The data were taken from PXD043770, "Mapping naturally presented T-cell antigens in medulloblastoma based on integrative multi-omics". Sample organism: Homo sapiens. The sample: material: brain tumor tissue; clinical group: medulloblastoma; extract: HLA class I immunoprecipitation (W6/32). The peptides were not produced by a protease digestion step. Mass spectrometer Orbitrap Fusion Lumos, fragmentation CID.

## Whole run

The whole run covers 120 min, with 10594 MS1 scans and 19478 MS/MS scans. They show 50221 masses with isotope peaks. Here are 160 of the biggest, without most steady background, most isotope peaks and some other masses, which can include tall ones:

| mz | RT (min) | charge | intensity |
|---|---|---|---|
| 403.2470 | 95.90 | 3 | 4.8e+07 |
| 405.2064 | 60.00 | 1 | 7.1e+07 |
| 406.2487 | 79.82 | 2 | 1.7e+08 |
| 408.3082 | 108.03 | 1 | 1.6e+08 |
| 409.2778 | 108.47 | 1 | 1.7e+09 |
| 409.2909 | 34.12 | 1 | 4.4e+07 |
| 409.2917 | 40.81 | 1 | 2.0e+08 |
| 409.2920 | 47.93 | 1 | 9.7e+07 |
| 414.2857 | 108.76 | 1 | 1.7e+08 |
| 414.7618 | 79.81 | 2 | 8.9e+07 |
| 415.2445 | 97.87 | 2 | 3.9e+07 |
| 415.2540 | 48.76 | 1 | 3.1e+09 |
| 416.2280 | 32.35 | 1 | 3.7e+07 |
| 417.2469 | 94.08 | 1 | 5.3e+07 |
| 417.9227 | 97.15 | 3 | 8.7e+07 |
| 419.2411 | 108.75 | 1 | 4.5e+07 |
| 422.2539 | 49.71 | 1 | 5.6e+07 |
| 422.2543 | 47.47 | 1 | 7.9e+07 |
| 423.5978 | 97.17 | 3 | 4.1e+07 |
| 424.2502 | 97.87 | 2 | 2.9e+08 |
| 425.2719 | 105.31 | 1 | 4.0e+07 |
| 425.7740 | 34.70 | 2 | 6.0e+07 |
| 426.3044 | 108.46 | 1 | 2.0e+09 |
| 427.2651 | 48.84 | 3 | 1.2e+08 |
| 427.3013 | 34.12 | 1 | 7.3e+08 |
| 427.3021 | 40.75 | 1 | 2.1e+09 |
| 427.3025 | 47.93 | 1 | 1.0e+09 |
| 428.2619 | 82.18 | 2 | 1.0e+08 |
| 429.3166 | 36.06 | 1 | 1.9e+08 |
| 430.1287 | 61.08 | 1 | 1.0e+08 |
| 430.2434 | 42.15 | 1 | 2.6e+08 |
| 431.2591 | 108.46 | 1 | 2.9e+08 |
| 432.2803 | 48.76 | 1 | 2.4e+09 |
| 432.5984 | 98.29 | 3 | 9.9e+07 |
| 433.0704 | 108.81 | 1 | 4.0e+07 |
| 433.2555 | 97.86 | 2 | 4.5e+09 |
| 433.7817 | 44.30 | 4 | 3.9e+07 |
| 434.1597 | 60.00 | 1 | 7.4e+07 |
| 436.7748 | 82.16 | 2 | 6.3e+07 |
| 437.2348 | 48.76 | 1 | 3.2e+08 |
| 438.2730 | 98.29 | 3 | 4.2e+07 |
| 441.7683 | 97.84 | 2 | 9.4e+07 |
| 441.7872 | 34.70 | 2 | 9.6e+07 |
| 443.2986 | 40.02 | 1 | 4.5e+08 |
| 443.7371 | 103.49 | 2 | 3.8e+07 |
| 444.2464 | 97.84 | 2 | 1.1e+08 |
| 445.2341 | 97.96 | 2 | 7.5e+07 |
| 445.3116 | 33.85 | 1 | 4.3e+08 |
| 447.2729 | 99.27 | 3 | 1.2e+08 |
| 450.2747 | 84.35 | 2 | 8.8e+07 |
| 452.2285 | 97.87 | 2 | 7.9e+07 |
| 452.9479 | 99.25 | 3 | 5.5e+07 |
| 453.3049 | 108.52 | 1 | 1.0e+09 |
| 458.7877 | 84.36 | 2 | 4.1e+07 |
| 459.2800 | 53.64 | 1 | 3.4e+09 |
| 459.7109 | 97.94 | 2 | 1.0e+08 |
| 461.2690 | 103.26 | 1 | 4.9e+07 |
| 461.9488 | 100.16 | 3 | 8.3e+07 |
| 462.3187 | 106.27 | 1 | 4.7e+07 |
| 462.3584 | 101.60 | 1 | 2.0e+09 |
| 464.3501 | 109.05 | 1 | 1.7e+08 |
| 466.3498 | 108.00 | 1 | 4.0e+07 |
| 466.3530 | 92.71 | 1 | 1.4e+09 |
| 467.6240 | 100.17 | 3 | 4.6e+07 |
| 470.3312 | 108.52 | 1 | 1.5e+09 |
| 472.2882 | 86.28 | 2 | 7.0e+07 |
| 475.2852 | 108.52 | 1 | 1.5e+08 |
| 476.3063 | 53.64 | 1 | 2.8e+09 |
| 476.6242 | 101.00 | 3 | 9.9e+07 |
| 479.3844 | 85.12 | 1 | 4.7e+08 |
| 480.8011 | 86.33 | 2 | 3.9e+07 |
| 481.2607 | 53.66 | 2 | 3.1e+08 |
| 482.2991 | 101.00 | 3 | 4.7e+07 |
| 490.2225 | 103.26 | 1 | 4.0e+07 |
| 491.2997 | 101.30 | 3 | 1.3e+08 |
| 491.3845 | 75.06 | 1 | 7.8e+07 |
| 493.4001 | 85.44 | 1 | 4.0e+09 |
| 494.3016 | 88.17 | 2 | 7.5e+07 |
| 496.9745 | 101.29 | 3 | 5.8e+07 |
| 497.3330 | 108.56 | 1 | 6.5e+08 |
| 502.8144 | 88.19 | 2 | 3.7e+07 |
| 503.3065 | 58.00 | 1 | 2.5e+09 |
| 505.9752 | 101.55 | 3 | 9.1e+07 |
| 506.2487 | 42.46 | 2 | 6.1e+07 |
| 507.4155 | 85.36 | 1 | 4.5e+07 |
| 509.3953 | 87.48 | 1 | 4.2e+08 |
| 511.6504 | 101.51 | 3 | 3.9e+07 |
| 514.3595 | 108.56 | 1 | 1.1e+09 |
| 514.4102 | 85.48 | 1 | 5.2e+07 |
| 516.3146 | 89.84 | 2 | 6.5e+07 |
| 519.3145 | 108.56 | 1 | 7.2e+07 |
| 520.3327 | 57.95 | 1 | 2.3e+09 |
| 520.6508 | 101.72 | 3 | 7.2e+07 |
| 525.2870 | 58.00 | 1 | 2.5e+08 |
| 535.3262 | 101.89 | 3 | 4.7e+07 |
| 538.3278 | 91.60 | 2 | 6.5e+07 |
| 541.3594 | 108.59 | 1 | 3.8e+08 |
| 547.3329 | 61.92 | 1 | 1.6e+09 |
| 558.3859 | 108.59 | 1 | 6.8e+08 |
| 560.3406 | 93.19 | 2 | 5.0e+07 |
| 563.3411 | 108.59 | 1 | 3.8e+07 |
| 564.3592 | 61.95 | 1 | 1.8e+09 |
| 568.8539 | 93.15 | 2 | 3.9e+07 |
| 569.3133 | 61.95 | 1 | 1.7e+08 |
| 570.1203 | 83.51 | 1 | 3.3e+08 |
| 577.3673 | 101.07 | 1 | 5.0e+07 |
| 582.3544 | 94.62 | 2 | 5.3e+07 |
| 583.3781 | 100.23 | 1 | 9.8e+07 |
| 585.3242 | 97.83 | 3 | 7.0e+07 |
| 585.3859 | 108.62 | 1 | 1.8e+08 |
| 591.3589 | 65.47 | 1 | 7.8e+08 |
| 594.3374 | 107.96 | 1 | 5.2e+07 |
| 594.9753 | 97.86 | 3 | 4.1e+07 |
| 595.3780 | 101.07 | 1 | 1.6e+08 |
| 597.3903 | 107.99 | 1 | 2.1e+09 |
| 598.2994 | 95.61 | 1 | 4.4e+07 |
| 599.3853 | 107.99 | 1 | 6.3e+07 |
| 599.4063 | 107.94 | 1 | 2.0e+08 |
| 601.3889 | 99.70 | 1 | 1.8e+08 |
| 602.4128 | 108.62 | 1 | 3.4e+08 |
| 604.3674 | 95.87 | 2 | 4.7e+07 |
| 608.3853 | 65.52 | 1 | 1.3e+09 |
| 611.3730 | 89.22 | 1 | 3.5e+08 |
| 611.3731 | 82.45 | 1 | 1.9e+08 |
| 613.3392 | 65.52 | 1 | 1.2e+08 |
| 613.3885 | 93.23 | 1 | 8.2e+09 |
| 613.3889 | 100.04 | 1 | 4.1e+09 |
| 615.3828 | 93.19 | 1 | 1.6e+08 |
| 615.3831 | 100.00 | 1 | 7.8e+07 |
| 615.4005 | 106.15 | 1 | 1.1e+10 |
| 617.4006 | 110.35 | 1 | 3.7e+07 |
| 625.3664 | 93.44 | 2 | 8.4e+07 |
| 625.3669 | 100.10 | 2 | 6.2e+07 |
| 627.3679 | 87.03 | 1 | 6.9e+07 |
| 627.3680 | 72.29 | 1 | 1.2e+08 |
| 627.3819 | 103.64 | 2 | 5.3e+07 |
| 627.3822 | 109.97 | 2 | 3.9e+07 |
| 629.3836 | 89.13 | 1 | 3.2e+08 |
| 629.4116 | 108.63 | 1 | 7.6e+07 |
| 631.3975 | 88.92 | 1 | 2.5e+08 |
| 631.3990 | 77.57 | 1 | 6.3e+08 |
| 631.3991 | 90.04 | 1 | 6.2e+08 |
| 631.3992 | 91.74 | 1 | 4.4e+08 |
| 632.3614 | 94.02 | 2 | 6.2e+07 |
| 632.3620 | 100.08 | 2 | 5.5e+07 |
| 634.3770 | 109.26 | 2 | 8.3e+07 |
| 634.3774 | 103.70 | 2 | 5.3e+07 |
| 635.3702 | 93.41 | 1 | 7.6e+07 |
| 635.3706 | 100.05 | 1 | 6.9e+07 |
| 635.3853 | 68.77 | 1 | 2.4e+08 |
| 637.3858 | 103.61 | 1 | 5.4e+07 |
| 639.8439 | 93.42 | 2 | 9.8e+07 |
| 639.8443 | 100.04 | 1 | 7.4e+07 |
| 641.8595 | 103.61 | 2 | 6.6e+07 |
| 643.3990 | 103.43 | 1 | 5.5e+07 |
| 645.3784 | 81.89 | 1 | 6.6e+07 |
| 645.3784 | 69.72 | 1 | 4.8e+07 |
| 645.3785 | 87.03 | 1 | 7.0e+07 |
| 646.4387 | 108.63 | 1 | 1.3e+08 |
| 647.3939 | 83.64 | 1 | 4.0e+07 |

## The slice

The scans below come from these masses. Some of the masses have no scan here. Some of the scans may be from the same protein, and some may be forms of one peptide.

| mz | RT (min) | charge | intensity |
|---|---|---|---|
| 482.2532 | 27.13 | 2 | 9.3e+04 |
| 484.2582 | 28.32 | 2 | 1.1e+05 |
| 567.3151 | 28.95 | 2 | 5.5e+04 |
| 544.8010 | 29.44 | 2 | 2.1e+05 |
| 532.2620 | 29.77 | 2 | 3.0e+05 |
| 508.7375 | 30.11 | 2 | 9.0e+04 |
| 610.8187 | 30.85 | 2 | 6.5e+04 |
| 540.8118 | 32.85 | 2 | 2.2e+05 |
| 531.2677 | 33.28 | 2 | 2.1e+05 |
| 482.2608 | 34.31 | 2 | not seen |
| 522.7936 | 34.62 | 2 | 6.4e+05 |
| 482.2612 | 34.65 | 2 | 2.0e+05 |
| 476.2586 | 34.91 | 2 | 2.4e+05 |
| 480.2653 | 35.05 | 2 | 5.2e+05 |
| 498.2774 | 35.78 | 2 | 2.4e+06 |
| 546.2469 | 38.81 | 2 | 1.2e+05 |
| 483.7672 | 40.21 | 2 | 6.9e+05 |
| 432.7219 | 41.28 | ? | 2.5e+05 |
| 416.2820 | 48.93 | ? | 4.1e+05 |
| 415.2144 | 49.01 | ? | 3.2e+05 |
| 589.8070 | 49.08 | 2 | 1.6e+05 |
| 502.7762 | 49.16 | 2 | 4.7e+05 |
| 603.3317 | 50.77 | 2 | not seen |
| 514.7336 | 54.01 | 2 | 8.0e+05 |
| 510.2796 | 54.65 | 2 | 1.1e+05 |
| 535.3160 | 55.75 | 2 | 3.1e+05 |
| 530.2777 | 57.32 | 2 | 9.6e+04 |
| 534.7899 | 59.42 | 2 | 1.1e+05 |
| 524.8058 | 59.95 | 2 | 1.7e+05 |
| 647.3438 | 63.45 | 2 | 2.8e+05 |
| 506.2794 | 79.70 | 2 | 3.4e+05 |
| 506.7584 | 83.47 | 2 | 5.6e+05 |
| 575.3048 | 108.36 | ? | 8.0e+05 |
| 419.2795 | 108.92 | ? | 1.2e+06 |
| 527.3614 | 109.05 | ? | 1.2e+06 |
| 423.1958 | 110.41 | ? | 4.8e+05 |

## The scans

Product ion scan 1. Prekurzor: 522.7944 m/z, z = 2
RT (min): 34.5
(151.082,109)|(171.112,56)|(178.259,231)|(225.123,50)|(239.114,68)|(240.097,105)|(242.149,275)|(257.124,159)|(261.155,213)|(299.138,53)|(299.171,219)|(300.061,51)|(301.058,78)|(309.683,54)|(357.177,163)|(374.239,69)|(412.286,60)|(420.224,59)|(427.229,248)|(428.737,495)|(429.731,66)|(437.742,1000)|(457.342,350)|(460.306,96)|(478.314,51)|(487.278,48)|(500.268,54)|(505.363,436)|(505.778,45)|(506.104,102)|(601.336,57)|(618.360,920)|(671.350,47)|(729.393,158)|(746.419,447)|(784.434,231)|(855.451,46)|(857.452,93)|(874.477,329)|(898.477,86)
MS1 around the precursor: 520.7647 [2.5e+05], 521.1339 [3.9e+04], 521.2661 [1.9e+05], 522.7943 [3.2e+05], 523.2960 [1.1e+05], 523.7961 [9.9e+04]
Interpretation: AVQQPFINK
Assignment confidence: near certain
Runners-up: -
From: Myocardin-related transcription factor B (MRTFB, Q9ULH7)
Identified fragments: [(171.112, "b2"), (257.124, "QQ internal"), (261.155, "y2"), (299.171, "b3"), (309.683, "y5++"), (374.239, "y3"), (427.229, "b4"), (437.742, "y7++"), (487.278, "y8++"), (601.336, "y5-NH3"), (618.360, "y5"), (671.350, "b6"), (729.393, "y6-NH3"), (746.419, "y6"), (784.434, "b7"), (857.452, "y7-NH3"), (874.477, "y7"), (898.477, "b8")]

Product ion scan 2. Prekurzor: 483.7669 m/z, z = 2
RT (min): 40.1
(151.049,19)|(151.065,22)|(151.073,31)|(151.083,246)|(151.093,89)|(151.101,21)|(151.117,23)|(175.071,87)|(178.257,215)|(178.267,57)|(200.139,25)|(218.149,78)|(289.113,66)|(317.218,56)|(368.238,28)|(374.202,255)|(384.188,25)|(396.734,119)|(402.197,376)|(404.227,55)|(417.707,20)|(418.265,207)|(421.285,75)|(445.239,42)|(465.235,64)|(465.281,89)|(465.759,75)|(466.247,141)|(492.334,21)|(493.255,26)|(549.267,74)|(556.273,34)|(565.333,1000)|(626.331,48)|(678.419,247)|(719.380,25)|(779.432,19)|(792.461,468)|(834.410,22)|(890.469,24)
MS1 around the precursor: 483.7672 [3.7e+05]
Interpretation: SSNIFTVAK
Assignment confidence: near certain
Runners-up: -
From: AP-1 complex subunit beta-1 (AP1B1, Q10567)
Identified fragments: [(175.071, "b2"), (200.139, "y2-H2O"), (218.149, "y2"), (289.113, "b3"), (317.218, "y3"), (374.202, "a4"), (384.188, "b4-H2O"), (396.734, "y7++"), (402.197, "b4"), (418.265, "y4"), (549.267, "b5"), (565.333, "y5"), (678.419, "y6"), (792.461, "y7")]

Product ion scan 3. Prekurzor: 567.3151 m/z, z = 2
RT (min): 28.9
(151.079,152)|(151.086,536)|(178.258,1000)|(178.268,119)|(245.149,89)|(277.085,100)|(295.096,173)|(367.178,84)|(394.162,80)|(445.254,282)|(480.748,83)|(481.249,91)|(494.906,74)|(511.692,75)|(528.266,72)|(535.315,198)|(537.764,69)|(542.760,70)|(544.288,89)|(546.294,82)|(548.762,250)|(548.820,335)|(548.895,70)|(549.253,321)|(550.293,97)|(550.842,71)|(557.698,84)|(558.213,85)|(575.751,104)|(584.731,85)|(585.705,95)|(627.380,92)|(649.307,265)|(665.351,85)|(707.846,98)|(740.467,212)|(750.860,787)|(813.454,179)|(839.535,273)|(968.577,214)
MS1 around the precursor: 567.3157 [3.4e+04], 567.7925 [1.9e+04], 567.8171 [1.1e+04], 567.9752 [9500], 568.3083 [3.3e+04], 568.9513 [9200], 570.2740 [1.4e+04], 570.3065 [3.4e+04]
Interpretation: KEKLQIVEM(ox)
Assignment confidence: near certain
Runners-up: -
From: Serpin H1 (SERPINH1, P50454)
Identified fragments: [(277.085, "y2-H2O"), (295.096, "y2"), (394.162, "y3"), (535.315, "precursor-CH4SO++"), (627.380, "b5"), (740.467, "b6"), (839.535, "b7"), (968.577, "b8")]

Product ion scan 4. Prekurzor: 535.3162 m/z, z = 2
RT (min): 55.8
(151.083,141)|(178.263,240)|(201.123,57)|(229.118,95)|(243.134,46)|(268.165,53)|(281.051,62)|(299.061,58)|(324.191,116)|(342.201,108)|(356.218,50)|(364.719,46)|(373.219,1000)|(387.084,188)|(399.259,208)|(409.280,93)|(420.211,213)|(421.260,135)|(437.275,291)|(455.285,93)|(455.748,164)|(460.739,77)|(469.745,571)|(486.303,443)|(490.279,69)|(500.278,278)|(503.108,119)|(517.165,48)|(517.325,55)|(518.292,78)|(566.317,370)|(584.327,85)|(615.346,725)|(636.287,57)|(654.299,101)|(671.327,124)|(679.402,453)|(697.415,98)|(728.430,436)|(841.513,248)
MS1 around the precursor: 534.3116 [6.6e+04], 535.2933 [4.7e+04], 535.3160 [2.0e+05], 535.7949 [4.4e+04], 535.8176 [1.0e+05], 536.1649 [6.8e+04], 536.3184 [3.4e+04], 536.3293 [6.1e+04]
Interpretation: EVIIEIPTR
Assignment confidence: near certain
Runners-up: -
From: Neuroendocrine convertase 1 (PCSK1, P29120)
Identified fragments: [(201.123, "a2"), (229.118, "b2"), (243.134, "IE internal"), (324.191, "b3-H2O"), (342.201, "b3"), (356.218, "IIE internal"), (364.719, "y6++"), (373.219, "y3"), (421.260, "y7++"), (437.275, "b4-H2O"), (455.285, "b4"), (486.303, "y4"), (566.317, "b5-H2O"), (584.327, "b5"), (615.346, "y5"), (679.402, "b6-H2O"), (697.415, "b6"), (728.430, "y6"), (841.513, "y7")]

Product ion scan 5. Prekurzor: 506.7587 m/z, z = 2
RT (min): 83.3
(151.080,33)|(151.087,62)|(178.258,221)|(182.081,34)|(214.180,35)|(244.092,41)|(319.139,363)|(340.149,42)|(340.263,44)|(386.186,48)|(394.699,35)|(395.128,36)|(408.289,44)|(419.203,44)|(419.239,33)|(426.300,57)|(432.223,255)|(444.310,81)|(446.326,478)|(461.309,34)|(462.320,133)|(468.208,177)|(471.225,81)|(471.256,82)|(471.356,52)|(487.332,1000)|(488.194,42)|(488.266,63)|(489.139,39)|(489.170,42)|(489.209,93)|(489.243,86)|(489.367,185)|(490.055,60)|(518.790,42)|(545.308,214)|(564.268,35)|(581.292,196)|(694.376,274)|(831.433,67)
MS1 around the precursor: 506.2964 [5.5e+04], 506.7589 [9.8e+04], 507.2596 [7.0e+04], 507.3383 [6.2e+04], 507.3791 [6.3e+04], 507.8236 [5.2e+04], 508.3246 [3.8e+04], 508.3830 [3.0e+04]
Interpretation: (pyro)-QLDQLLHY
Assignment confidence: near certain
Runners-up: -
From: Secretogranin-1 (CHGB, P05060)
Identified fragments: [(182.081, "y1"), (319.139, "y2"), (340.149, "b3"), (386.186, "y6-NH3++"), (394.699, "y6++"), (432.223, "y3"), (468.208, "b4"), (545.308, "y4"), (564.268, "b5-NH3"), (581.292, "b5"), (694.376, "b6"), (831.433, "b7")]

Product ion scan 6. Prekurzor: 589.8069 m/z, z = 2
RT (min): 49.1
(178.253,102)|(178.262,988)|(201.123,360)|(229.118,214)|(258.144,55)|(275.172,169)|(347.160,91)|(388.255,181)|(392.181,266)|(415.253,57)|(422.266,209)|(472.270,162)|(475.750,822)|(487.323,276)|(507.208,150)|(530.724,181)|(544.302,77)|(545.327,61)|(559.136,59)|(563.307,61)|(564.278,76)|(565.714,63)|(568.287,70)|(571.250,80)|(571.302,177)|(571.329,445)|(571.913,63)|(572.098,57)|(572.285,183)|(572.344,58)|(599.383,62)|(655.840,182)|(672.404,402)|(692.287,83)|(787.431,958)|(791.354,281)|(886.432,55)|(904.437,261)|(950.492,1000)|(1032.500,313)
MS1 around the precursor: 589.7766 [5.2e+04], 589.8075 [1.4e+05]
Interpretation: DLYDGQVLQK
Assignment confidence: near certain
Runners-up: -
From: Alpha-parvin (PARVA, Q9NVD7) (or a close relative)
Identified fragments: [(201.123, "a2"), (229.118, "b2"), (258.144, "y2-NH3"), (275.172, "y2"), (388.255, "y3"), (392.181, "b3"), (475.750, "y8++"), (487.323, "y4"), (507.208, "b4"), (672.404, "y6"), (692.287, "b6"), (787.431, "y7"), (791.354, "b7"), (886.432, "b8-H2O"), (904.437, "b8"), (950.492, "y8"), (1032.500, "b9")]

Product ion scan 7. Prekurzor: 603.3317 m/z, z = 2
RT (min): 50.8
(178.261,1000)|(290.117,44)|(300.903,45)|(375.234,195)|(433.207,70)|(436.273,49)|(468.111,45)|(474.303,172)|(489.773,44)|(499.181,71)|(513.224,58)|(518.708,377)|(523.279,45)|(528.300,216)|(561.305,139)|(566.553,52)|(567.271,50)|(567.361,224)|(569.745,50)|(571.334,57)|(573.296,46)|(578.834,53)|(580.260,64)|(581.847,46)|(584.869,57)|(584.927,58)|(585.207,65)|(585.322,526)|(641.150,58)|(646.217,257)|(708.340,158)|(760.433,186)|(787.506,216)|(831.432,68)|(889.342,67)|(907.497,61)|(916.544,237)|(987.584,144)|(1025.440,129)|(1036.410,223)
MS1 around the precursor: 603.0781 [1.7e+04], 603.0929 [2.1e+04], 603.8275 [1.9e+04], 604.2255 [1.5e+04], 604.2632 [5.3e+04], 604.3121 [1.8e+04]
Interpretation: M(ox)AAESLLVTVR
Assignment confidence: near certain
Runners-up: -
From: E3 ubiquitin-protein ligase AMFR (AMFR, Q9UKV5)
Identified fragments: [(290.117, "b3"), (375.234, "y3"), (474.303, "y4"), (571.334, "precursor-CH4SO++"), (787.506, "y7"), (831.432, "b8"), (916.544, "y8"), (987.584, "y9")]

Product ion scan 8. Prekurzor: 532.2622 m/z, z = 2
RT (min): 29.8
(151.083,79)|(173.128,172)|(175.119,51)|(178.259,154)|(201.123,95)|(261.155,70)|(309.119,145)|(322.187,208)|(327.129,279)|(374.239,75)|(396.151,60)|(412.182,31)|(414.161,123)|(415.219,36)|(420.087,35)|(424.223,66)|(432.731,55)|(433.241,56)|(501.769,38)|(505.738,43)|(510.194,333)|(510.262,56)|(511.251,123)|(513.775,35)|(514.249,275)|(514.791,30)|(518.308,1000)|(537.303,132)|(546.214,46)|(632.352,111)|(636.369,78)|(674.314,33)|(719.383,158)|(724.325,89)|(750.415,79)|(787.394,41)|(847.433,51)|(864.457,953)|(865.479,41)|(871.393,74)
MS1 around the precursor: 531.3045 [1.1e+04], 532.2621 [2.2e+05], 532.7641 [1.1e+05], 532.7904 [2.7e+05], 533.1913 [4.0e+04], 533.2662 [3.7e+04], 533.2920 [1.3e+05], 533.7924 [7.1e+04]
Interpretation: ESQSNPVFR
Assignment confidence: near certain
Runners-up: -
From: Chloride channel CLIC-like protein 1 (CLCC1, Q96S66)
Identified fragments: [(175.119, "y1"), (322.187, "y2"), (327.129, "b3-H2O"), (414.161, "b4-H2O"), (415.219, "y7-H2O++"), (424.223, "y7++"), (518.308, "y4"), (546.214, "b5"), (632.352, "y5"), (719.383, "y6"), (724.325, "b7-H2O"), (847.433, "y7"), (871.393, "b8-H2O")]

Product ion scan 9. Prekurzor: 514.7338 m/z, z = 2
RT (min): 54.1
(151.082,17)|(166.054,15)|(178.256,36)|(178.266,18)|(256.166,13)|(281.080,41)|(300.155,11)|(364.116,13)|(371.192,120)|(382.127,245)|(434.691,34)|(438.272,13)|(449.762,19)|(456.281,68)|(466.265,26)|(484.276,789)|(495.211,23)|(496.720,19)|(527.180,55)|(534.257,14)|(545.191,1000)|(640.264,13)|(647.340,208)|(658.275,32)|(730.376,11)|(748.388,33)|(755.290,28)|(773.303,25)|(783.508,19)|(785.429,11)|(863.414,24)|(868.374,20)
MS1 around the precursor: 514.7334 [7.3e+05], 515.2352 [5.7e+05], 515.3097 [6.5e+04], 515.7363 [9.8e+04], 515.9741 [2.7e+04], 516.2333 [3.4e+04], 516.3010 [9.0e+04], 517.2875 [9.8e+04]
Interpretation: AAIDIYTDM(ox)
Assignment confidence: near certain
Runners-up: -
From: Beta-soluble NSF attachment protein (NAPB, Q9H115)
Identified fragments: [(166.054, "y1"), (256.166, "b3"), (281.080, "y2"), (300.155, "AID internal"), (364.116, "y3-H2O"), (371.192, "b4"), (382.127, "y3"), (456.281, "a5"), (466.265, "b5-H2O"), (484.276, "b5"), (527.180, "y4-H2O"), (545.191, "y4"), (640.264, "y5-H2O"), (647.340, "b6"), (658.275, "y5"), (730.376, "b7-H2O"), (748.388, "b7"), (755.290, "y6-H2O"), (773.303, "y6"), (863.414, "b8"), (868.374, "y7-H2O")]

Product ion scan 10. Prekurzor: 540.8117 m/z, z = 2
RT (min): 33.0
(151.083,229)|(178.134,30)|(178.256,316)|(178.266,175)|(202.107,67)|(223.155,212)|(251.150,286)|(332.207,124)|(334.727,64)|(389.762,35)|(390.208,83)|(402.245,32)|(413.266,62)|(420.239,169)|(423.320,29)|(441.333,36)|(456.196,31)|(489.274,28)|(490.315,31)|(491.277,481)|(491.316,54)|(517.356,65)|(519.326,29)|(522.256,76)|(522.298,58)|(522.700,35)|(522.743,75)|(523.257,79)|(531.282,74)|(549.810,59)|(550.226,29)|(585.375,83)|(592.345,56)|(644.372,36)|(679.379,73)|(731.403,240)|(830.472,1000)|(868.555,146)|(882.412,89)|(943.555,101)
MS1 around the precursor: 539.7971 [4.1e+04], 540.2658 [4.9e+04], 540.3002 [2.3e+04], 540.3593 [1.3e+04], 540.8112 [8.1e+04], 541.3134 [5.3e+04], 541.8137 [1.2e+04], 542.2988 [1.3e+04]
Interpretation: HIVSIEVQR
Assignment confidence: near certain
Runners-up: -
From: N-alpha-acetyltransferase 38, NatC auxiliary subunit (NAA38, Q9BRA0)
Identified fragments: [(223.155, "a2"), (251.150, "b2"), (332.207, "b3-H2O"), (402.245, "y3"), (531.282, "y4"), (644.372, "y5"), (679.379, "b6"), (731.403, "y6"), (830.472, "y7"), (943.555, "y8")]

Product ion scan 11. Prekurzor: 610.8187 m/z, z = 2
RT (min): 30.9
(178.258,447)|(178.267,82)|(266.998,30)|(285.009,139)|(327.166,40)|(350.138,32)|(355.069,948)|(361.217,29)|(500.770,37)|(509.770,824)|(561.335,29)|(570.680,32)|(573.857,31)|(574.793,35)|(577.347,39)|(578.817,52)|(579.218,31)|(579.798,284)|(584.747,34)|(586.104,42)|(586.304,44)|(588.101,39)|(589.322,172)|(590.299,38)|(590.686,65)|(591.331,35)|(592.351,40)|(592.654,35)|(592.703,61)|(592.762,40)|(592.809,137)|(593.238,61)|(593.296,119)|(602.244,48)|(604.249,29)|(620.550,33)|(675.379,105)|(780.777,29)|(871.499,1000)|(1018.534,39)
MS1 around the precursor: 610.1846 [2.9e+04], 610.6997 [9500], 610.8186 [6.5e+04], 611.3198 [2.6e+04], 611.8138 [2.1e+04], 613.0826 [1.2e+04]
Interpretation: TTM(ox)PVNTVVSR
Assignment confidence: near certain
Runners-up: -
From: Myocardin-related transcription factor B (MRTFB, Q9ULH7)
Identified fragments: [(350.138, "b3"), (361.217, "y3"), (500.770, "y9-H2O++"), (509.770, "y9++"), (561.335, "y5"), (578.817, "precursor-CH4SO++"), (675.379, "y6"), (871.499, "y8"), (1018.534, "y9")]

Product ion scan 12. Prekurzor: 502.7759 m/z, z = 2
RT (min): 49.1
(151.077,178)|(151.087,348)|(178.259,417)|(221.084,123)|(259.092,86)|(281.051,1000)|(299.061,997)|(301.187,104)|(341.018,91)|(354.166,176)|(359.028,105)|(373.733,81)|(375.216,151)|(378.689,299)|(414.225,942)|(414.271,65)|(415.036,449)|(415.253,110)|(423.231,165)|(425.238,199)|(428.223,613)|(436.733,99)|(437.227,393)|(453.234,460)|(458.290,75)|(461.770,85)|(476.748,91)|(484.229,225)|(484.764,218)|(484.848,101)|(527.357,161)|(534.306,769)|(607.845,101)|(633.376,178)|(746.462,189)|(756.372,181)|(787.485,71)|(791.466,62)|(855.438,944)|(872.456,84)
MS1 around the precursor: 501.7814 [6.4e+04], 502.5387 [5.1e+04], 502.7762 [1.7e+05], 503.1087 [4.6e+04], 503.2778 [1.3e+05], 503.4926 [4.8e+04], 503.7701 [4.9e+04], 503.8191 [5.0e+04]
Interpretation: no reliable match

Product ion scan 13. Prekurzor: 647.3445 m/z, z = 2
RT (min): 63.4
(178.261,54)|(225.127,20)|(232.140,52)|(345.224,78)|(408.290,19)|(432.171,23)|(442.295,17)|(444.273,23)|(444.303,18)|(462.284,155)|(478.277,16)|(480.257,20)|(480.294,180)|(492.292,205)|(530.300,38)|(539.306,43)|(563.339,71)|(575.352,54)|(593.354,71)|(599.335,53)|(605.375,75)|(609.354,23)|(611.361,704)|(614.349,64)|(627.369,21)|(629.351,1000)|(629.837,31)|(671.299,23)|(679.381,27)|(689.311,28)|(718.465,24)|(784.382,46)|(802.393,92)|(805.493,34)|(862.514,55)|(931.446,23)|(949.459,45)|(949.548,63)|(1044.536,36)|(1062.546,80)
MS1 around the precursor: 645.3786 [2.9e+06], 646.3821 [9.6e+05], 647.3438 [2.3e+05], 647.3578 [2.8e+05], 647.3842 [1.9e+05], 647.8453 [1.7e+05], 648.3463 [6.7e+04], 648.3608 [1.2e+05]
Interpretation: DTQSGSLLFIGR
Assignment confidence: near certain
Runners-up: -
From: Serpin H1 (SERPINH1, P50454)
Identified fragments: [(232.140, "y2"), (345.224, "y3"), (432.171, "b4"), (492.292, "y4"), (530.300, "y10-H2O++"), (539.306, "y10++"), (605.375, "y5"), (671.299, "b7-H2O"), (689.311, "b7"), (718.465, "y6"), (784.382, "b8-H2O"), (802.393, "b8"), (805.493, "y7"), (862.514, "y8"), (931.446, "b9-H2O"), (949.459, "b9"), (949.548, "y9"), (1044.536, "b10-H2O"), (1062.546, "b10")]

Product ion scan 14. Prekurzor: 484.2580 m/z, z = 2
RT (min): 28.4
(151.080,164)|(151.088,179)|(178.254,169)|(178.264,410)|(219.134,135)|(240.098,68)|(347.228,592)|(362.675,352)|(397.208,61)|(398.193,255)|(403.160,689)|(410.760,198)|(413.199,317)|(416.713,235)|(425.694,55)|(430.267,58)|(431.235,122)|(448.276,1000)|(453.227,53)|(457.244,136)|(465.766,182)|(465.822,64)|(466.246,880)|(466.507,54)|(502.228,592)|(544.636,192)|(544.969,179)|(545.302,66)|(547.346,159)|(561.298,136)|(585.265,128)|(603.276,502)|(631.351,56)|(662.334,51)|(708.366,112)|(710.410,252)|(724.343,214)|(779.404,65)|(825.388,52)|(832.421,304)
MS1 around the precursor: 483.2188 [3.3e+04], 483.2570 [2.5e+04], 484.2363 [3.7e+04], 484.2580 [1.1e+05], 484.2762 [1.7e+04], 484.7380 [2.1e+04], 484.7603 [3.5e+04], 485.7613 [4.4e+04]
Interpretation: EQYVTKTV
Assignment confidence: near certain
Runners-up: -
From: HEAT repeat-containing protein 1 (HEATR1, Q9H583)
Identified fragments: [(219.134, "y2"), (240.098, "b2-H2O"), (347.228, "y3"), (403.160, "b3-H2O"), (416.713, "b7-H2O++"), (430.267, "y4-H2O"), (448.276, "y4"), (502.228, "b4-H2O"), (547.346, "y5"), (603.276, "b5-H2O"), (710.410, "y6"), (832.421, "b7-H2O")]

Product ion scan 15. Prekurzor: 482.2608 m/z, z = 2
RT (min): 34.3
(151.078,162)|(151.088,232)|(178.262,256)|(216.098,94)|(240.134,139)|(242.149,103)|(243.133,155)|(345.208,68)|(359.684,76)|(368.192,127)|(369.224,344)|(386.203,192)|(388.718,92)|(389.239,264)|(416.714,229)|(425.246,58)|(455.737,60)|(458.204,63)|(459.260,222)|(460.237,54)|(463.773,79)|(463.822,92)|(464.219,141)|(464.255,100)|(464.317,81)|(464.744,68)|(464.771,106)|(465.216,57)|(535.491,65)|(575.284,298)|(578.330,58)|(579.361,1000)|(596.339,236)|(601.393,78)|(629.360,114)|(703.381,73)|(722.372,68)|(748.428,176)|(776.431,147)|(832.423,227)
Interpretation: SQM(ox)IVKEI
Assignment confidence: near certain
Runners-up: -
From: DBF4-type zinc finger-containing protein 2 (ZDBF2, Q9HCK1)
Identified fragments: [(216.098, "b2"), (243.133, "y2-H2O"), (389.239, "y3"), (416.714, "b7++"), (458.204, "b4-H2O"), (575.284, "b5"), (601.393, "y5"), (703.381, "b6"), (748.428, "y6"), (832.423, "b7")]

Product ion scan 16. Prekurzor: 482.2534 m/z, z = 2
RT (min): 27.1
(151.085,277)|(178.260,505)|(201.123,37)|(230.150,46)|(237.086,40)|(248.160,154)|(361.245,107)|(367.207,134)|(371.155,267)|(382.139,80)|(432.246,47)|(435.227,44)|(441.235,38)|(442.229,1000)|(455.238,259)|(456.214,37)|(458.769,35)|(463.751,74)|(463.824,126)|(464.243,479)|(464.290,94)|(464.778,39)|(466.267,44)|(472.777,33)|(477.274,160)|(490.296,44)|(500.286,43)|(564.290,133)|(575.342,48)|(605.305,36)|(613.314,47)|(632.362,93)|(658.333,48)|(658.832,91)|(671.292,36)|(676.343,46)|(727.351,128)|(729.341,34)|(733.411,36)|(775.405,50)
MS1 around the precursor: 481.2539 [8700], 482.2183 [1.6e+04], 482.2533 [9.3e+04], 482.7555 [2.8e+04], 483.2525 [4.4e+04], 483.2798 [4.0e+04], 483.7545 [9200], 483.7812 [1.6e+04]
Interpretation: ETTGVDITK
Assignment confidence: near certain
Runners-up: -
From: Zinc finger CCCH domain-containing protein 11A (ZC3H11A, O75152) (or a close relative)
Identified fragments: [(230.150, "y2-H2O"), (248.160, "y2"), (361.245, "y3"), (367.207, "y7++"), (371.155, "b4-H2O"), (575.342, "y5"), (632.362, "y6"), (733.411, "y7")]

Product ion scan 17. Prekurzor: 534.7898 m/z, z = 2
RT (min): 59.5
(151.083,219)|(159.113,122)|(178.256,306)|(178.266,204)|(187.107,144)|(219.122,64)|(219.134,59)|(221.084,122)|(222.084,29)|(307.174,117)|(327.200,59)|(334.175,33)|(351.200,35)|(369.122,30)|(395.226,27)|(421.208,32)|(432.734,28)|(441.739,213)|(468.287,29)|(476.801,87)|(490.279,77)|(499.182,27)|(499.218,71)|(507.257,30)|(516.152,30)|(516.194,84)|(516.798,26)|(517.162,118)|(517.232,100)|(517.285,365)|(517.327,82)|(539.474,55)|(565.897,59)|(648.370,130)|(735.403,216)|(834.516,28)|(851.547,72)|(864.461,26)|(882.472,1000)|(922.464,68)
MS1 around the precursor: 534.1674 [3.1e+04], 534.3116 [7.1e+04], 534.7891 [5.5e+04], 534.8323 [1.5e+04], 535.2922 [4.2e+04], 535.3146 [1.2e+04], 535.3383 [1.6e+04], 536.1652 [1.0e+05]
Interpretation: SVFSPSFGLK
Assignment confidence: very likely
Runners-up: -
From: DNA topoisomerase 2-beta (TOP2B, Q02880)
Identified fragments: [(159.113, "a2"), (187.107, "b2"), (334.175, "b3"), (421.208, "b4"), (432.734, "y8-H2O++"), (441.739, "y8++"), (648.370, "y6"), (735.403, "y7"), (864.461, "y8-H2O"), (882.472, "y8"), (922.464, "b9")]

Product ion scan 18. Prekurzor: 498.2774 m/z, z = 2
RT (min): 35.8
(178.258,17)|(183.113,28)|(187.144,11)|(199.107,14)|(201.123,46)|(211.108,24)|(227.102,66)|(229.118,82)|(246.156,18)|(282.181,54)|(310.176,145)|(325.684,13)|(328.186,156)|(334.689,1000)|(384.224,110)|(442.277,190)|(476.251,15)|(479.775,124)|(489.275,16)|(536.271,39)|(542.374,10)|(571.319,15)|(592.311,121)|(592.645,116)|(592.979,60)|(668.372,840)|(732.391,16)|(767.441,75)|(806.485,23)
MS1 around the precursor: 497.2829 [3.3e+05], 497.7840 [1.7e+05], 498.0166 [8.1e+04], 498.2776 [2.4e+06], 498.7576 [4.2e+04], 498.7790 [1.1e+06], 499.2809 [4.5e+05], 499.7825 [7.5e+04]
Interpretation: EVVPEPVAR
Assignment confidence: near certain
Runners-up: -
From: Deoxycytidine kinase (DCK, P27707)
Identified fragments: [(199.107, "PE-CO internal"), (201.123, "a2"), (211.108, "b2-H2O"), (227.102, "PE internal"), (229.118, "b2"), (246.156, "y2"), (310.176, "b3-H2O"), (325.684, "y6-H2O++"), (328.186, "b3"), (334.689, "y6++"), (384.224, "y7++"), (442.277, "y4"), (489.275, "precursor-H2O++"), (536.271, "b5-H2O"), (571.319, "y5"), (668.372, "y6"), (732.391, "b7-H2O"), (767.441, "y7")]

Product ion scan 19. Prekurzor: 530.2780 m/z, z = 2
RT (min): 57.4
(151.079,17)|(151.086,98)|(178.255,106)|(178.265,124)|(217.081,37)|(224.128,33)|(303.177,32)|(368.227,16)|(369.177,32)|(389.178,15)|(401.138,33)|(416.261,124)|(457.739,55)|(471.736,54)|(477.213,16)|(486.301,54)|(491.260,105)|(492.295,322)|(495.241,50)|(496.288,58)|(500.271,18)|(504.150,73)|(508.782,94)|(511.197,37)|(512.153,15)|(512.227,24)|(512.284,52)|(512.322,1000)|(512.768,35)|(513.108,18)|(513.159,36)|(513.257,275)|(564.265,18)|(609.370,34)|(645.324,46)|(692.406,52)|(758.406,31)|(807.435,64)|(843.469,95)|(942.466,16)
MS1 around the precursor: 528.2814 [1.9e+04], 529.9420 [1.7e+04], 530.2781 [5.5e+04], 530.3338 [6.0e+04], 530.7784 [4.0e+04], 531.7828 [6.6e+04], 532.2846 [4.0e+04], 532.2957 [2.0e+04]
Interpretation: SESFIQHIV
Assignment confidence: very likely
Runners-up: -
From: Bcl-2-associated transcription factor 1 (BCLAF1, Q9NYF8)
Identified fragments: [(217.081, "b2"), (368.227, "y3"), (471.736, "b8++"), (496.288, "y4"), (564.265, "b5"), (609.370, "y5"), (843.469, "y7"), (942.466, "b8")]

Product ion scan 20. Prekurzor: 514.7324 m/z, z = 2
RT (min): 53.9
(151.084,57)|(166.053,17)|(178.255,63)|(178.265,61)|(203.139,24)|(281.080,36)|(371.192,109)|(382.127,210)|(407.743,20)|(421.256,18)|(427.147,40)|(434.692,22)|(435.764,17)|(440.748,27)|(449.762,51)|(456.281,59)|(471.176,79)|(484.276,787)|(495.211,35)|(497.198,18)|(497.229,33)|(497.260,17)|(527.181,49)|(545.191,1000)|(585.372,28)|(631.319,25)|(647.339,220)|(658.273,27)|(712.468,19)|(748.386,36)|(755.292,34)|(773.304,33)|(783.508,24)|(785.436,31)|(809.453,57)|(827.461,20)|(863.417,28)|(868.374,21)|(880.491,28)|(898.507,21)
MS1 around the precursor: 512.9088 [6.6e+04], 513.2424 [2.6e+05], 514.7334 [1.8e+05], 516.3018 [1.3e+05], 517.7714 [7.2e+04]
The same precursor as scan 9 and at about the same time. Recurring here: that scan's b7, b8, y1, y2, y3, y4, y5 and y6.
Interpretation: AAIDIYTDM(ox)
Assignment confidence: near certain
Runners-up: -
From: Beta-soluble NSF attachment protein (NAPB, Q9H115)
Identified fragments: [(166.053, "y1"), (281.080, "y2"), (371.192, "b4"), (382.127, "y3"), (456.281, "a5"), (484.276, "b5"), (527.181, "y4-H2O"), (545.191, "y4"), (647.339, "b6"), (658.273, "y5"), (748.386, "b7"), (755.292, "y6-H2O"), (773.304, "y6"), (863.417, "b8"), (868.374, "y7-H2O")]

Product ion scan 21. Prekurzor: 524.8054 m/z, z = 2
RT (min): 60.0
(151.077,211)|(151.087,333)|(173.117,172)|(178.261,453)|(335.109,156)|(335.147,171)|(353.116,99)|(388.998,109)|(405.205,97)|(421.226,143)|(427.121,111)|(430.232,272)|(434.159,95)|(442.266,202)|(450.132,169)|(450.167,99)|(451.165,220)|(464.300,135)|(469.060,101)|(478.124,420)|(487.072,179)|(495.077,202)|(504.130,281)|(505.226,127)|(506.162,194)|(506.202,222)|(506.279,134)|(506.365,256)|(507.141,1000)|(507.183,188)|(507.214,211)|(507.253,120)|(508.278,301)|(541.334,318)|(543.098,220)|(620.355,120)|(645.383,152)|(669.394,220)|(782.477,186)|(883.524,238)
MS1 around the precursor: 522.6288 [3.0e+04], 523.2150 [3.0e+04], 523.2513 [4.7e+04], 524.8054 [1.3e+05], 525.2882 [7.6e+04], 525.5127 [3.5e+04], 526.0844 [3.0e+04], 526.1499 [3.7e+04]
Interpretation: AEKLVQLTF
Assignment confidence: near certain
Runners-up: -
From: Peroxisomal carnitine O-octanoyltransferase (CROT, Q9UKG9)
Identified fragments: [(442.266, "b4"), (508.278, "y4"), (541.334, "b5"), (669.394, "b6"), (782.477, "b7"), (883.524, "b8")]

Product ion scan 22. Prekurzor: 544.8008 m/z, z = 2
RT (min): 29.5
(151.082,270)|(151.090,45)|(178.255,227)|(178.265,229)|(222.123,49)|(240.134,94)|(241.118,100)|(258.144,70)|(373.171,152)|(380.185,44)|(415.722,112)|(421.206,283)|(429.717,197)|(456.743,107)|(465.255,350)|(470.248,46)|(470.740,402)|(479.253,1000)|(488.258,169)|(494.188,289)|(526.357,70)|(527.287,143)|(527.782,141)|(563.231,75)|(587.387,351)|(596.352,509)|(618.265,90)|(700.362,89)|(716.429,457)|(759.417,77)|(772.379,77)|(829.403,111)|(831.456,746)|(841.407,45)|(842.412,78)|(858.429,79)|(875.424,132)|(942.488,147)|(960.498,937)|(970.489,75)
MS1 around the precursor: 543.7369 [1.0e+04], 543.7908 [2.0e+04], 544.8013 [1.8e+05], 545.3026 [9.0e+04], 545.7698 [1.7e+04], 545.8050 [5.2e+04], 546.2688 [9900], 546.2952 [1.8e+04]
Interpretation: KEDQQTVLK
Assignment confidence: very likely
Runners-up: KEVQTNELK, long shot
From: Nucleolar protein 10 (NOL10, Q9BSC4)
Identified fragments, taking the likeliest candidate: [(240.134, "b2-H2O"), (241.118, "b2-NH3"), (258.144, "b2"), (373.171, "b3"), (716.429, "y6"), (829.403, "b7"), (831.456, "y7"), (942.488, "b8"), (960.498, "y8")]

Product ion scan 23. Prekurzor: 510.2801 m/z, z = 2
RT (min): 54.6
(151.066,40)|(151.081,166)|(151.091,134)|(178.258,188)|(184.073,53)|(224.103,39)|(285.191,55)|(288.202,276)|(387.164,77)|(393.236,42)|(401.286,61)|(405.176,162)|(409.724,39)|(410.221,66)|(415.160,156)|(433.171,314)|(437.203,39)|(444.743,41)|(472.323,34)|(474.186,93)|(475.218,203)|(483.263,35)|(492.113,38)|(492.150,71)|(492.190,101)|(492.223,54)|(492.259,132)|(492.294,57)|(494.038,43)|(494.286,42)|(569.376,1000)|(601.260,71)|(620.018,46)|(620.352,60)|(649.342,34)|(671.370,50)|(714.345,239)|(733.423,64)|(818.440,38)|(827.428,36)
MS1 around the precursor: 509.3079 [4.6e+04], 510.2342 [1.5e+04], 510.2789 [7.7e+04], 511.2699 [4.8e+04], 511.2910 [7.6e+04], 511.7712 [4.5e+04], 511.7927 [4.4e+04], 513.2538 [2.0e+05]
Interpretation: ESSFPAILR
Assignment confidence: near certain
Runners-up: -
From: Aspartate beta-hydroxylase domain-containing protein 1 (ASPHD1, Q5U4P2)
Identified fragments: [(285.191, "y5++"), (288.202, "y2"), (393.236, "y7-H2O++"), (401.286, "y3"), (433.171, "b4-H2O"), (472.323, "y4"), (569.376, "y5"), (601.260, "b6-H2O"), (714.345, "b7-H2O"), (827.428, "b8-H2O")]

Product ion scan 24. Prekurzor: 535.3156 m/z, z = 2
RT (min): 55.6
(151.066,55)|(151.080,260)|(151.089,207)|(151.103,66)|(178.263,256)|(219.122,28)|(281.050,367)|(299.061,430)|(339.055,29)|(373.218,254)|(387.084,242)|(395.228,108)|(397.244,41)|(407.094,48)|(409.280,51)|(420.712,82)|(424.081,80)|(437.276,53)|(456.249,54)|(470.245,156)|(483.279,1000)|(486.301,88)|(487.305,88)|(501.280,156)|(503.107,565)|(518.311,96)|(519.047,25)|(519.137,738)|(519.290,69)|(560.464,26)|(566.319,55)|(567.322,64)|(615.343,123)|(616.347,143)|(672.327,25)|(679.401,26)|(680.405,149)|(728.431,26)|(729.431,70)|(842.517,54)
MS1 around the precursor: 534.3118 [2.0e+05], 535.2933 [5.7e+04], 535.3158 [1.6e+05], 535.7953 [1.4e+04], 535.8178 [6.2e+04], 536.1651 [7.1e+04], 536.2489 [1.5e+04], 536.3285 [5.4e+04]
Same precursor as scan 4 and at about the same time. Recurring here: scan 4's y3, y4, y5 and y6.
Interpretation: EVIIEIPTR
Assignment confidence: very likely
Runners-up: -
From: Neuroendocrine convertase 1 (PCSK1, P29120)
Identified fragments: [(373.218, "y3"), (437.276, "b4-H2O"), (486.301, "y4"), (566.319, "b5-H2O"), (615.343, "y5"), (679.401, "b6-H2O"), (728.431, "y6")]

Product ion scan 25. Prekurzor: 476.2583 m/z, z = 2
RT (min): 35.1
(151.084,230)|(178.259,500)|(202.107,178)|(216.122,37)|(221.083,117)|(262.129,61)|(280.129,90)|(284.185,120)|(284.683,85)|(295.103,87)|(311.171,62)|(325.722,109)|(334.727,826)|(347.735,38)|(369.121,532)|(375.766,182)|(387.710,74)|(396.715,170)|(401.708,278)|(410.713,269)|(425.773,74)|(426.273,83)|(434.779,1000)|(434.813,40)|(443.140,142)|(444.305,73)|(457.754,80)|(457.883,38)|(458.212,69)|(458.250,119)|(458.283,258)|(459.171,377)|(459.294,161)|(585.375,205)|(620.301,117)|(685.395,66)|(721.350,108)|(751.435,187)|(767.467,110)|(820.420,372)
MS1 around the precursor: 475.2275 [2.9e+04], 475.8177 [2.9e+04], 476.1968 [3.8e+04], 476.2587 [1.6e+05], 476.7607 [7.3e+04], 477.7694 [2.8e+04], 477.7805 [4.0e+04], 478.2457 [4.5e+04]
Interpretation: AEKYQTVI
Assignment confidence: likely
Runners-up: -
From: Squalene synthase (FDFT1, P37268), if the peptide is right
Identified fragments: [(311.171, "b3-H2O"), (401.708, "b7-H2O++"), (410.713, "b7++"), (620.301, "b5"), (721.350, "b6"), (751.435, "y6"), (820.420, "b7")]

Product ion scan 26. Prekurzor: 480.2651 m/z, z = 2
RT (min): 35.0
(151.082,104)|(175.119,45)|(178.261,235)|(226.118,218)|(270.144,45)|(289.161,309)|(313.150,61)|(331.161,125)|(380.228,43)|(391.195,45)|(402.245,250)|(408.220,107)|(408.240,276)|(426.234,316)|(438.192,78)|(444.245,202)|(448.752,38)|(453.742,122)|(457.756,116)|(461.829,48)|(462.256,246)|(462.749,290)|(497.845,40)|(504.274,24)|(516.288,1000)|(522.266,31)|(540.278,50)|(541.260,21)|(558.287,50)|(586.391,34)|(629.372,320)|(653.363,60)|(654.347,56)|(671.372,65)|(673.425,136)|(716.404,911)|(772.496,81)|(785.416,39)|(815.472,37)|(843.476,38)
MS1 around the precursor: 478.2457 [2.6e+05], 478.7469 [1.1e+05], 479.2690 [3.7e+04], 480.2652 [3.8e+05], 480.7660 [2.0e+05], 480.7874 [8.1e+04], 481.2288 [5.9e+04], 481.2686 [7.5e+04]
Interpretation: GSVSININR
Assignment confidence: near certain
Runners-up: -
From: A-kinase anchor protein 9 (AKAP9, Q99996)
Identified fragments: [(175.119, "y1"), (226.118, "b3-H2O"), (289.161, "y2"), (313.150, "b4-H2O"), (331.161, "b4"), (402.245, "y3"), (408.240, "y7++"), (426.234, "b5-H2O"), (444.245, "b5"), (516.288, "y4"), (540.278, "b6-H2O"), (541.260, "b6-NH3"), (558.287, "b6"), (629.372, "y5"), (653.363, "b7-H2O"), (654.347, "b7-NH3"), (671.372, "b7"), (716.404, "y6"), (785.416, "b8"), (815.472, "y7")]

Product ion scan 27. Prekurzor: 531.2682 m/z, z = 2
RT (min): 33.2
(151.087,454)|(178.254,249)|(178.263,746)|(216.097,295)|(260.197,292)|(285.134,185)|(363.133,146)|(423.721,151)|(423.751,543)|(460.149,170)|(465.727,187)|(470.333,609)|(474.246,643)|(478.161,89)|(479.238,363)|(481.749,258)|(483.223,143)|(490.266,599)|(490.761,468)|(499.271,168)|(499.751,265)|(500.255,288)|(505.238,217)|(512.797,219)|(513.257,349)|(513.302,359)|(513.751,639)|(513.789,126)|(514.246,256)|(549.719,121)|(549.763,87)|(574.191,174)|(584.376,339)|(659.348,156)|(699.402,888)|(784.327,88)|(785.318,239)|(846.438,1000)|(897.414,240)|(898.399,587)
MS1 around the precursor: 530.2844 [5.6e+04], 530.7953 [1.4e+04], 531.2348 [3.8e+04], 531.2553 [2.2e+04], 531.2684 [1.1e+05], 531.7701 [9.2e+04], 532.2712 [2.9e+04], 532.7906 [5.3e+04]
Interpretation: NTM(ox)DNPLLK
Assignment confidence: near certain
Runners-up: -
From: Beta-soluble NSF attachment protein (NAPB, Q9H115)
Identified fragments: [(216.097, "b2"), (260.197, "y2"), (363.133, "b3"), (423.721, "y7++"), (460.149, "b4-H2O"), (470.333, "y4"), (474.246, "y8++"), (478.161, "b4"), (499.271, "precursor-CH4SO++"), (574.191, "b5-H2O"), (584.376, "y5"), (699.402, "y6"), (784.327, "b7-H2O"), (785.318, "b7-NH3"), (846.438, "y7"), (897.414, "b8-H2O"), (898.399, "b8-NH3")]

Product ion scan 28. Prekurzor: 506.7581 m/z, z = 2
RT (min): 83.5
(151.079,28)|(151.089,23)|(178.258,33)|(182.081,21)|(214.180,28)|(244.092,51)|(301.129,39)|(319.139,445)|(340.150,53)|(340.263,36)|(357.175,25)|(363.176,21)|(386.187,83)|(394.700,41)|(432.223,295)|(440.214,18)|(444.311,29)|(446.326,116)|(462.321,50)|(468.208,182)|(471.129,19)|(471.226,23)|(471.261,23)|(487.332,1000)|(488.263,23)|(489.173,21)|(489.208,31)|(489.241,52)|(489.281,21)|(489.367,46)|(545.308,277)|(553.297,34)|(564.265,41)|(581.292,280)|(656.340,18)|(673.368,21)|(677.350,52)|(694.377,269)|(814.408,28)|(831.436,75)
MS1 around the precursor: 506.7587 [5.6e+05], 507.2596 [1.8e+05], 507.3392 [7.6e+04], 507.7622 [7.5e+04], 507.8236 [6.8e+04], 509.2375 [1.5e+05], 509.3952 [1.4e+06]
Same precursor as scan 5 and at about the same time. Shared peaks include that scan's b5, b6, b7, y1, y2, y3, y4 and y6++.
Interpretation: (pyro)-QLDQLLHY
Assignment confidence: near certain
Runners-up: -
From: Secretogranin-1 (CHGB, P05060)
Identified fragments: [(182.081, "y1"), (244.092, "DQ internal"), (301.129, "y2-H2O"), (319.139, "y2"), (340.150, "b3"), (357.175, "LDQ internal"), (386.187, "y6-NH3++"), (394.700, "y6++"), (432.223, "y3"), (440.214, "a4"), (468.208, "b4"), (545.308, "y4"), (553.297, "a5"), (564.265, "b5-NH3"), (581.292, "b5"), (656.340, "y5-NH3"), (673.368, "y5"), (677.350, "b6-NH3"), (694.377, "b6"), (814.408, "b7-NH3"), (831.436, "b7")]

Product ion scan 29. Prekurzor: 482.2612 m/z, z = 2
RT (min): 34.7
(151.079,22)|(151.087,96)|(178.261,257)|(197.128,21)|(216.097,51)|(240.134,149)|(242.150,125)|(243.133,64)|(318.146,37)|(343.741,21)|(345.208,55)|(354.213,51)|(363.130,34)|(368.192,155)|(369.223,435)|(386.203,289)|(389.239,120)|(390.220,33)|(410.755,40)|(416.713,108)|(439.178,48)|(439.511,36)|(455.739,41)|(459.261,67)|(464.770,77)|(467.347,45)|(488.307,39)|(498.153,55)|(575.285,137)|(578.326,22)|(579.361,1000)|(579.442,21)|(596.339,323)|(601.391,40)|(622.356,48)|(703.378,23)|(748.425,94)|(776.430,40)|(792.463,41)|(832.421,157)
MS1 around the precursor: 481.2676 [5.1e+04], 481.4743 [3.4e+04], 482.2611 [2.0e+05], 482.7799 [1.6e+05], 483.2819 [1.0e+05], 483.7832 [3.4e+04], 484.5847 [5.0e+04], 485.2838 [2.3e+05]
The same precursor as scan 15 and at about the same time. The peaks in common include that scan's b2, b5, b6, b7, b7++, y3, y5 and y6.
Interpretation: SQM(ox)IVKEI
Assignment confidence: near certain
Runners-up: -
From: DBF4-type zinc finger-containing protein 2 (ZDBF2, Q9HCK1)
Identified fragments: [(216.097, "b2"), (243.133, "y2-H2O"), (363.130, "b3"), (389.239, "y3"), (416.713, "b7++"), (488.307, "y4"), (575.285, "b5"), (601.391, "y5"), (703.378, "b6"), (748.425, "y6"), (832.421, "b7")]

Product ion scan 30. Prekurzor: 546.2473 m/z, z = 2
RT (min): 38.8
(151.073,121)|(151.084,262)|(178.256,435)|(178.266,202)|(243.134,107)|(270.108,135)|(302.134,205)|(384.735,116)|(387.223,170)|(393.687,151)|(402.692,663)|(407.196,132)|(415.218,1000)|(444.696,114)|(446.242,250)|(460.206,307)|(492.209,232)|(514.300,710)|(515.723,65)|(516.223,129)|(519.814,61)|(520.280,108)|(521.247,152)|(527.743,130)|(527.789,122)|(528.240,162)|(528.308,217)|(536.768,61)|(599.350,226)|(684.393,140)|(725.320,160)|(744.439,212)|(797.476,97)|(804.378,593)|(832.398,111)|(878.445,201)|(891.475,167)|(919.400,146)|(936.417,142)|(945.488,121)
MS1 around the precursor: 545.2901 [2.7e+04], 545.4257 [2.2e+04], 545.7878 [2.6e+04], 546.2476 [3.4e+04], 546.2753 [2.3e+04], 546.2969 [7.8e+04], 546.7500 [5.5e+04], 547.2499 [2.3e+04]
Interpretation: ATDPWHLDH
Assignment confidence: near certain
Runners-up: -
From: Contactin-associated protein-like 2 (CNTNAP2, Q9UHC6)
Identified fragments: [(270.108, "b3-H2O"), (393.687, "y6-H2O++"), (402.692, "y6++"), (460.206, "y7++"), (521.247, "y4"), (804.378, "y6"), (919.400, "y7"), (936.417, "b8")]
Likely also present: SLM(ox)HSFILK, 2+, precursor 546.30. Ions: y6 744.439, b7 832.398, y7 891.475, b8 945.488

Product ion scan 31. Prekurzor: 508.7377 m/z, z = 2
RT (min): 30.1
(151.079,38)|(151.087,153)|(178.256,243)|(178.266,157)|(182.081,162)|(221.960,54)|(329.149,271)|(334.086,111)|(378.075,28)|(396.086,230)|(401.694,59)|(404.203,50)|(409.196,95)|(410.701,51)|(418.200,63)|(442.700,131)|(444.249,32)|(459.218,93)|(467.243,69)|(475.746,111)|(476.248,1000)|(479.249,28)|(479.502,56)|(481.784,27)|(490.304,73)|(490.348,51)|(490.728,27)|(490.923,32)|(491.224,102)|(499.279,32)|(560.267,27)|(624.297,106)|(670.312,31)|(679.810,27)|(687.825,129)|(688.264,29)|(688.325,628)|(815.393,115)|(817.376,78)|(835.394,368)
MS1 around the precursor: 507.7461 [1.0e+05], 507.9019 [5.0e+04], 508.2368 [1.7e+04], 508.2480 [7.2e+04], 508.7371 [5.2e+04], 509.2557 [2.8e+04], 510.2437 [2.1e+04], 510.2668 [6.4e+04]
Interpretation: NSKETGAFY
Assignment confidence: near certain
Runners-up: -
From: Adenosine receptor A3 (ADORA3, P0DMS8)
Identified fragments: [(182.081, "y1"), (329.149, "y2"), (409.196, "b8-H2O++"), (418.200, "b8++"), (459.218, "b4"), (560.267, "b5"), (670.312, "b7-H2O"), (688.325, "b7"), (815.393, "y7"), (817.376, "b8-H2O"), (835.394, "b8")]

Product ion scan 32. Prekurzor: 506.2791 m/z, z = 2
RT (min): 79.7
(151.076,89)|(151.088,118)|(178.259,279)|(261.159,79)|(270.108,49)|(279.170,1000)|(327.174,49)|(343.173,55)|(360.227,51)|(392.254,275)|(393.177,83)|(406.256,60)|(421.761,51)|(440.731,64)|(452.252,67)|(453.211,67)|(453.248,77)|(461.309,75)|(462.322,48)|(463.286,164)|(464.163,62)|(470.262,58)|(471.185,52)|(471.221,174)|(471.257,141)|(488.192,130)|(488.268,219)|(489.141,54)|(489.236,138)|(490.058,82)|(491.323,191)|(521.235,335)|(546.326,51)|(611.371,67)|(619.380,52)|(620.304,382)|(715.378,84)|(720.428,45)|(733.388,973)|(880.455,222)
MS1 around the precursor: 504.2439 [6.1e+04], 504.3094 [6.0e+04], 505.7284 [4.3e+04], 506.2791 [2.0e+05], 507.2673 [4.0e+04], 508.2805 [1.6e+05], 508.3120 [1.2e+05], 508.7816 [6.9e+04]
Interpretation: GAYTQVIFL
Assignment confidence: near certain
Runners-up: -
From: Lysosomal alpha-glucosidase (GAA, P10253)
Identified fragments: [(261.159, "y2-H2O"), (279.170, "y2"), (360.227, "VIF internal"), (392.254, "y3"), (393.177, "b4"), (491.323, "y4"), (521.235, "b5"), (619.380, "y5"), (620.304, "b6"), (715.378, "b7-H2O"), (720.428, "y6"), (733.388, "b7"), (880.455, "b8")]

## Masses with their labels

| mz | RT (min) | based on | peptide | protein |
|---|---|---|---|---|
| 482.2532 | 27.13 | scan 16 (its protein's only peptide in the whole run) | ETTGVDITK | ZC3H11A (or a close relative) (rests on one peptide) |
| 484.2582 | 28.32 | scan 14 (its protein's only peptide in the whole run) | EQYVTKTV | HEATR1 (rests on one peptide) |
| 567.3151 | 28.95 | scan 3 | KEKLQIVEM(ox) | SERPINH1 |
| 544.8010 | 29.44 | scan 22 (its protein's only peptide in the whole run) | KEDQQTVLK | NOL10 (rests on one peptide) |
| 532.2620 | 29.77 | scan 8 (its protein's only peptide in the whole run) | ESQSNPVFR | CLCC1 (rests on one peptide) |
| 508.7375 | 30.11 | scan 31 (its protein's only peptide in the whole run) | NSKETGAFY | ADORA3 (rests on one peptide) |
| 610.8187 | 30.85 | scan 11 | TTM(ox)PVNTVVSR | MRTFB |
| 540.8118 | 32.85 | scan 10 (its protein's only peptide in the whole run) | HIVSIEVQR | NAA38 (rests on one peptide) |
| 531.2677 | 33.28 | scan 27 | NTM(ox)DNPLLK | NAPB |
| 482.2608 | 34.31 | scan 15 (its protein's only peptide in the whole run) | SQM(ox)IVKEI | ZDBF2 (rests on one peptide) |
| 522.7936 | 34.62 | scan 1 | AVQQPFINK | MRTFB |
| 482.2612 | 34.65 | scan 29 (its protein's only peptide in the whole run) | SQM(ox)IVKEI | ZDBF2 (rests on one peptide) |
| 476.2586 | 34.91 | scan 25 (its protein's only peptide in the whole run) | AEKYQTVI (uncertain) | FDFT1, if the peptide is right (rests on one peptide) |
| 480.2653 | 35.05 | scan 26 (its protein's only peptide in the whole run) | GSVSININR | AKAP9 (rests on one peptide) |
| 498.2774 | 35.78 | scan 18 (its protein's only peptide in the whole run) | EVVPEPVAR | DCK (rests on one peptide) |
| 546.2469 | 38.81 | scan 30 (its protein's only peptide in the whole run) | ATDPWHLDH | CNTNAP2 (rests on one peptide) |
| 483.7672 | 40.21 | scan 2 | SSNIFTVAK | AP1B1 |
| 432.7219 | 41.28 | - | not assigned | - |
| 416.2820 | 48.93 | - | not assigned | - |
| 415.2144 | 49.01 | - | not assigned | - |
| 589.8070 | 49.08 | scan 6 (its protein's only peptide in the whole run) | DLYDGQVLQK | PARVA (or a close relative) (rests on one peptide) |
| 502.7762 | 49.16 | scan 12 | not assigned | - |
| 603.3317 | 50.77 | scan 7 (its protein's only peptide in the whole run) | M(ox)AAESLLVTVR | AMFR (rests on one peptide) |
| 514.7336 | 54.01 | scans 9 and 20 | AAIDIYTDM(ox) | NAPB |
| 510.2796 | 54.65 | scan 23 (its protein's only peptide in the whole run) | ESSFPAILR | ASPHD1 (rests on one peptide) |
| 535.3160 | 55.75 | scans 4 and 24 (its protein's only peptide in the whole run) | EVIIEIPTR | PCSK1 (rests on one peptide) |
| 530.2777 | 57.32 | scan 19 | SESFIQHIV | BCLAF1 |
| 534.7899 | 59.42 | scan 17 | SVFSPSFGLK | TOP2B |
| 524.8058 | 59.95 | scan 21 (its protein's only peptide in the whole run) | AEKLVQLTF | CROT (rests on one peptide) |
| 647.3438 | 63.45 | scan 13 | DTQSGSLLFIGR | SERPINH1 |
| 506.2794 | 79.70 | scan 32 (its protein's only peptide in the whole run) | GAYTQVIFL | GAA (rests on one peptide) |
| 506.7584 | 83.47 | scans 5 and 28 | (pyro)-QLDQLLHY | CHGB |
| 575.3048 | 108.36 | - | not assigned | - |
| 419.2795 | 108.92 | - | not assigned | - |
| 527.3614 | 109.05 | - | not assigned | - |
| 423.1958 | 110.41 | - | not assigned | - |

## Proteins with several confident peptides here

- Scans 1 and 11: 2 peptides of Myocardin-related transcription factor B (MRTFB, Q9ULH7). These scans cover residues 811-819 and 934-944 of its 1088 residues.
- Scans 3 and 13: 2 peptides of Serpin H1 (SERPINH1, P50454). These scans cover residues 250-258 and 394-405 of its 418 residues.
- Scans 9, 20 and 27: 2 peptides of Beta-soluble NSF attachment protein (NAPB, Q9H115). These scans cover residues 106-114 and 191-199 of its 298 residues.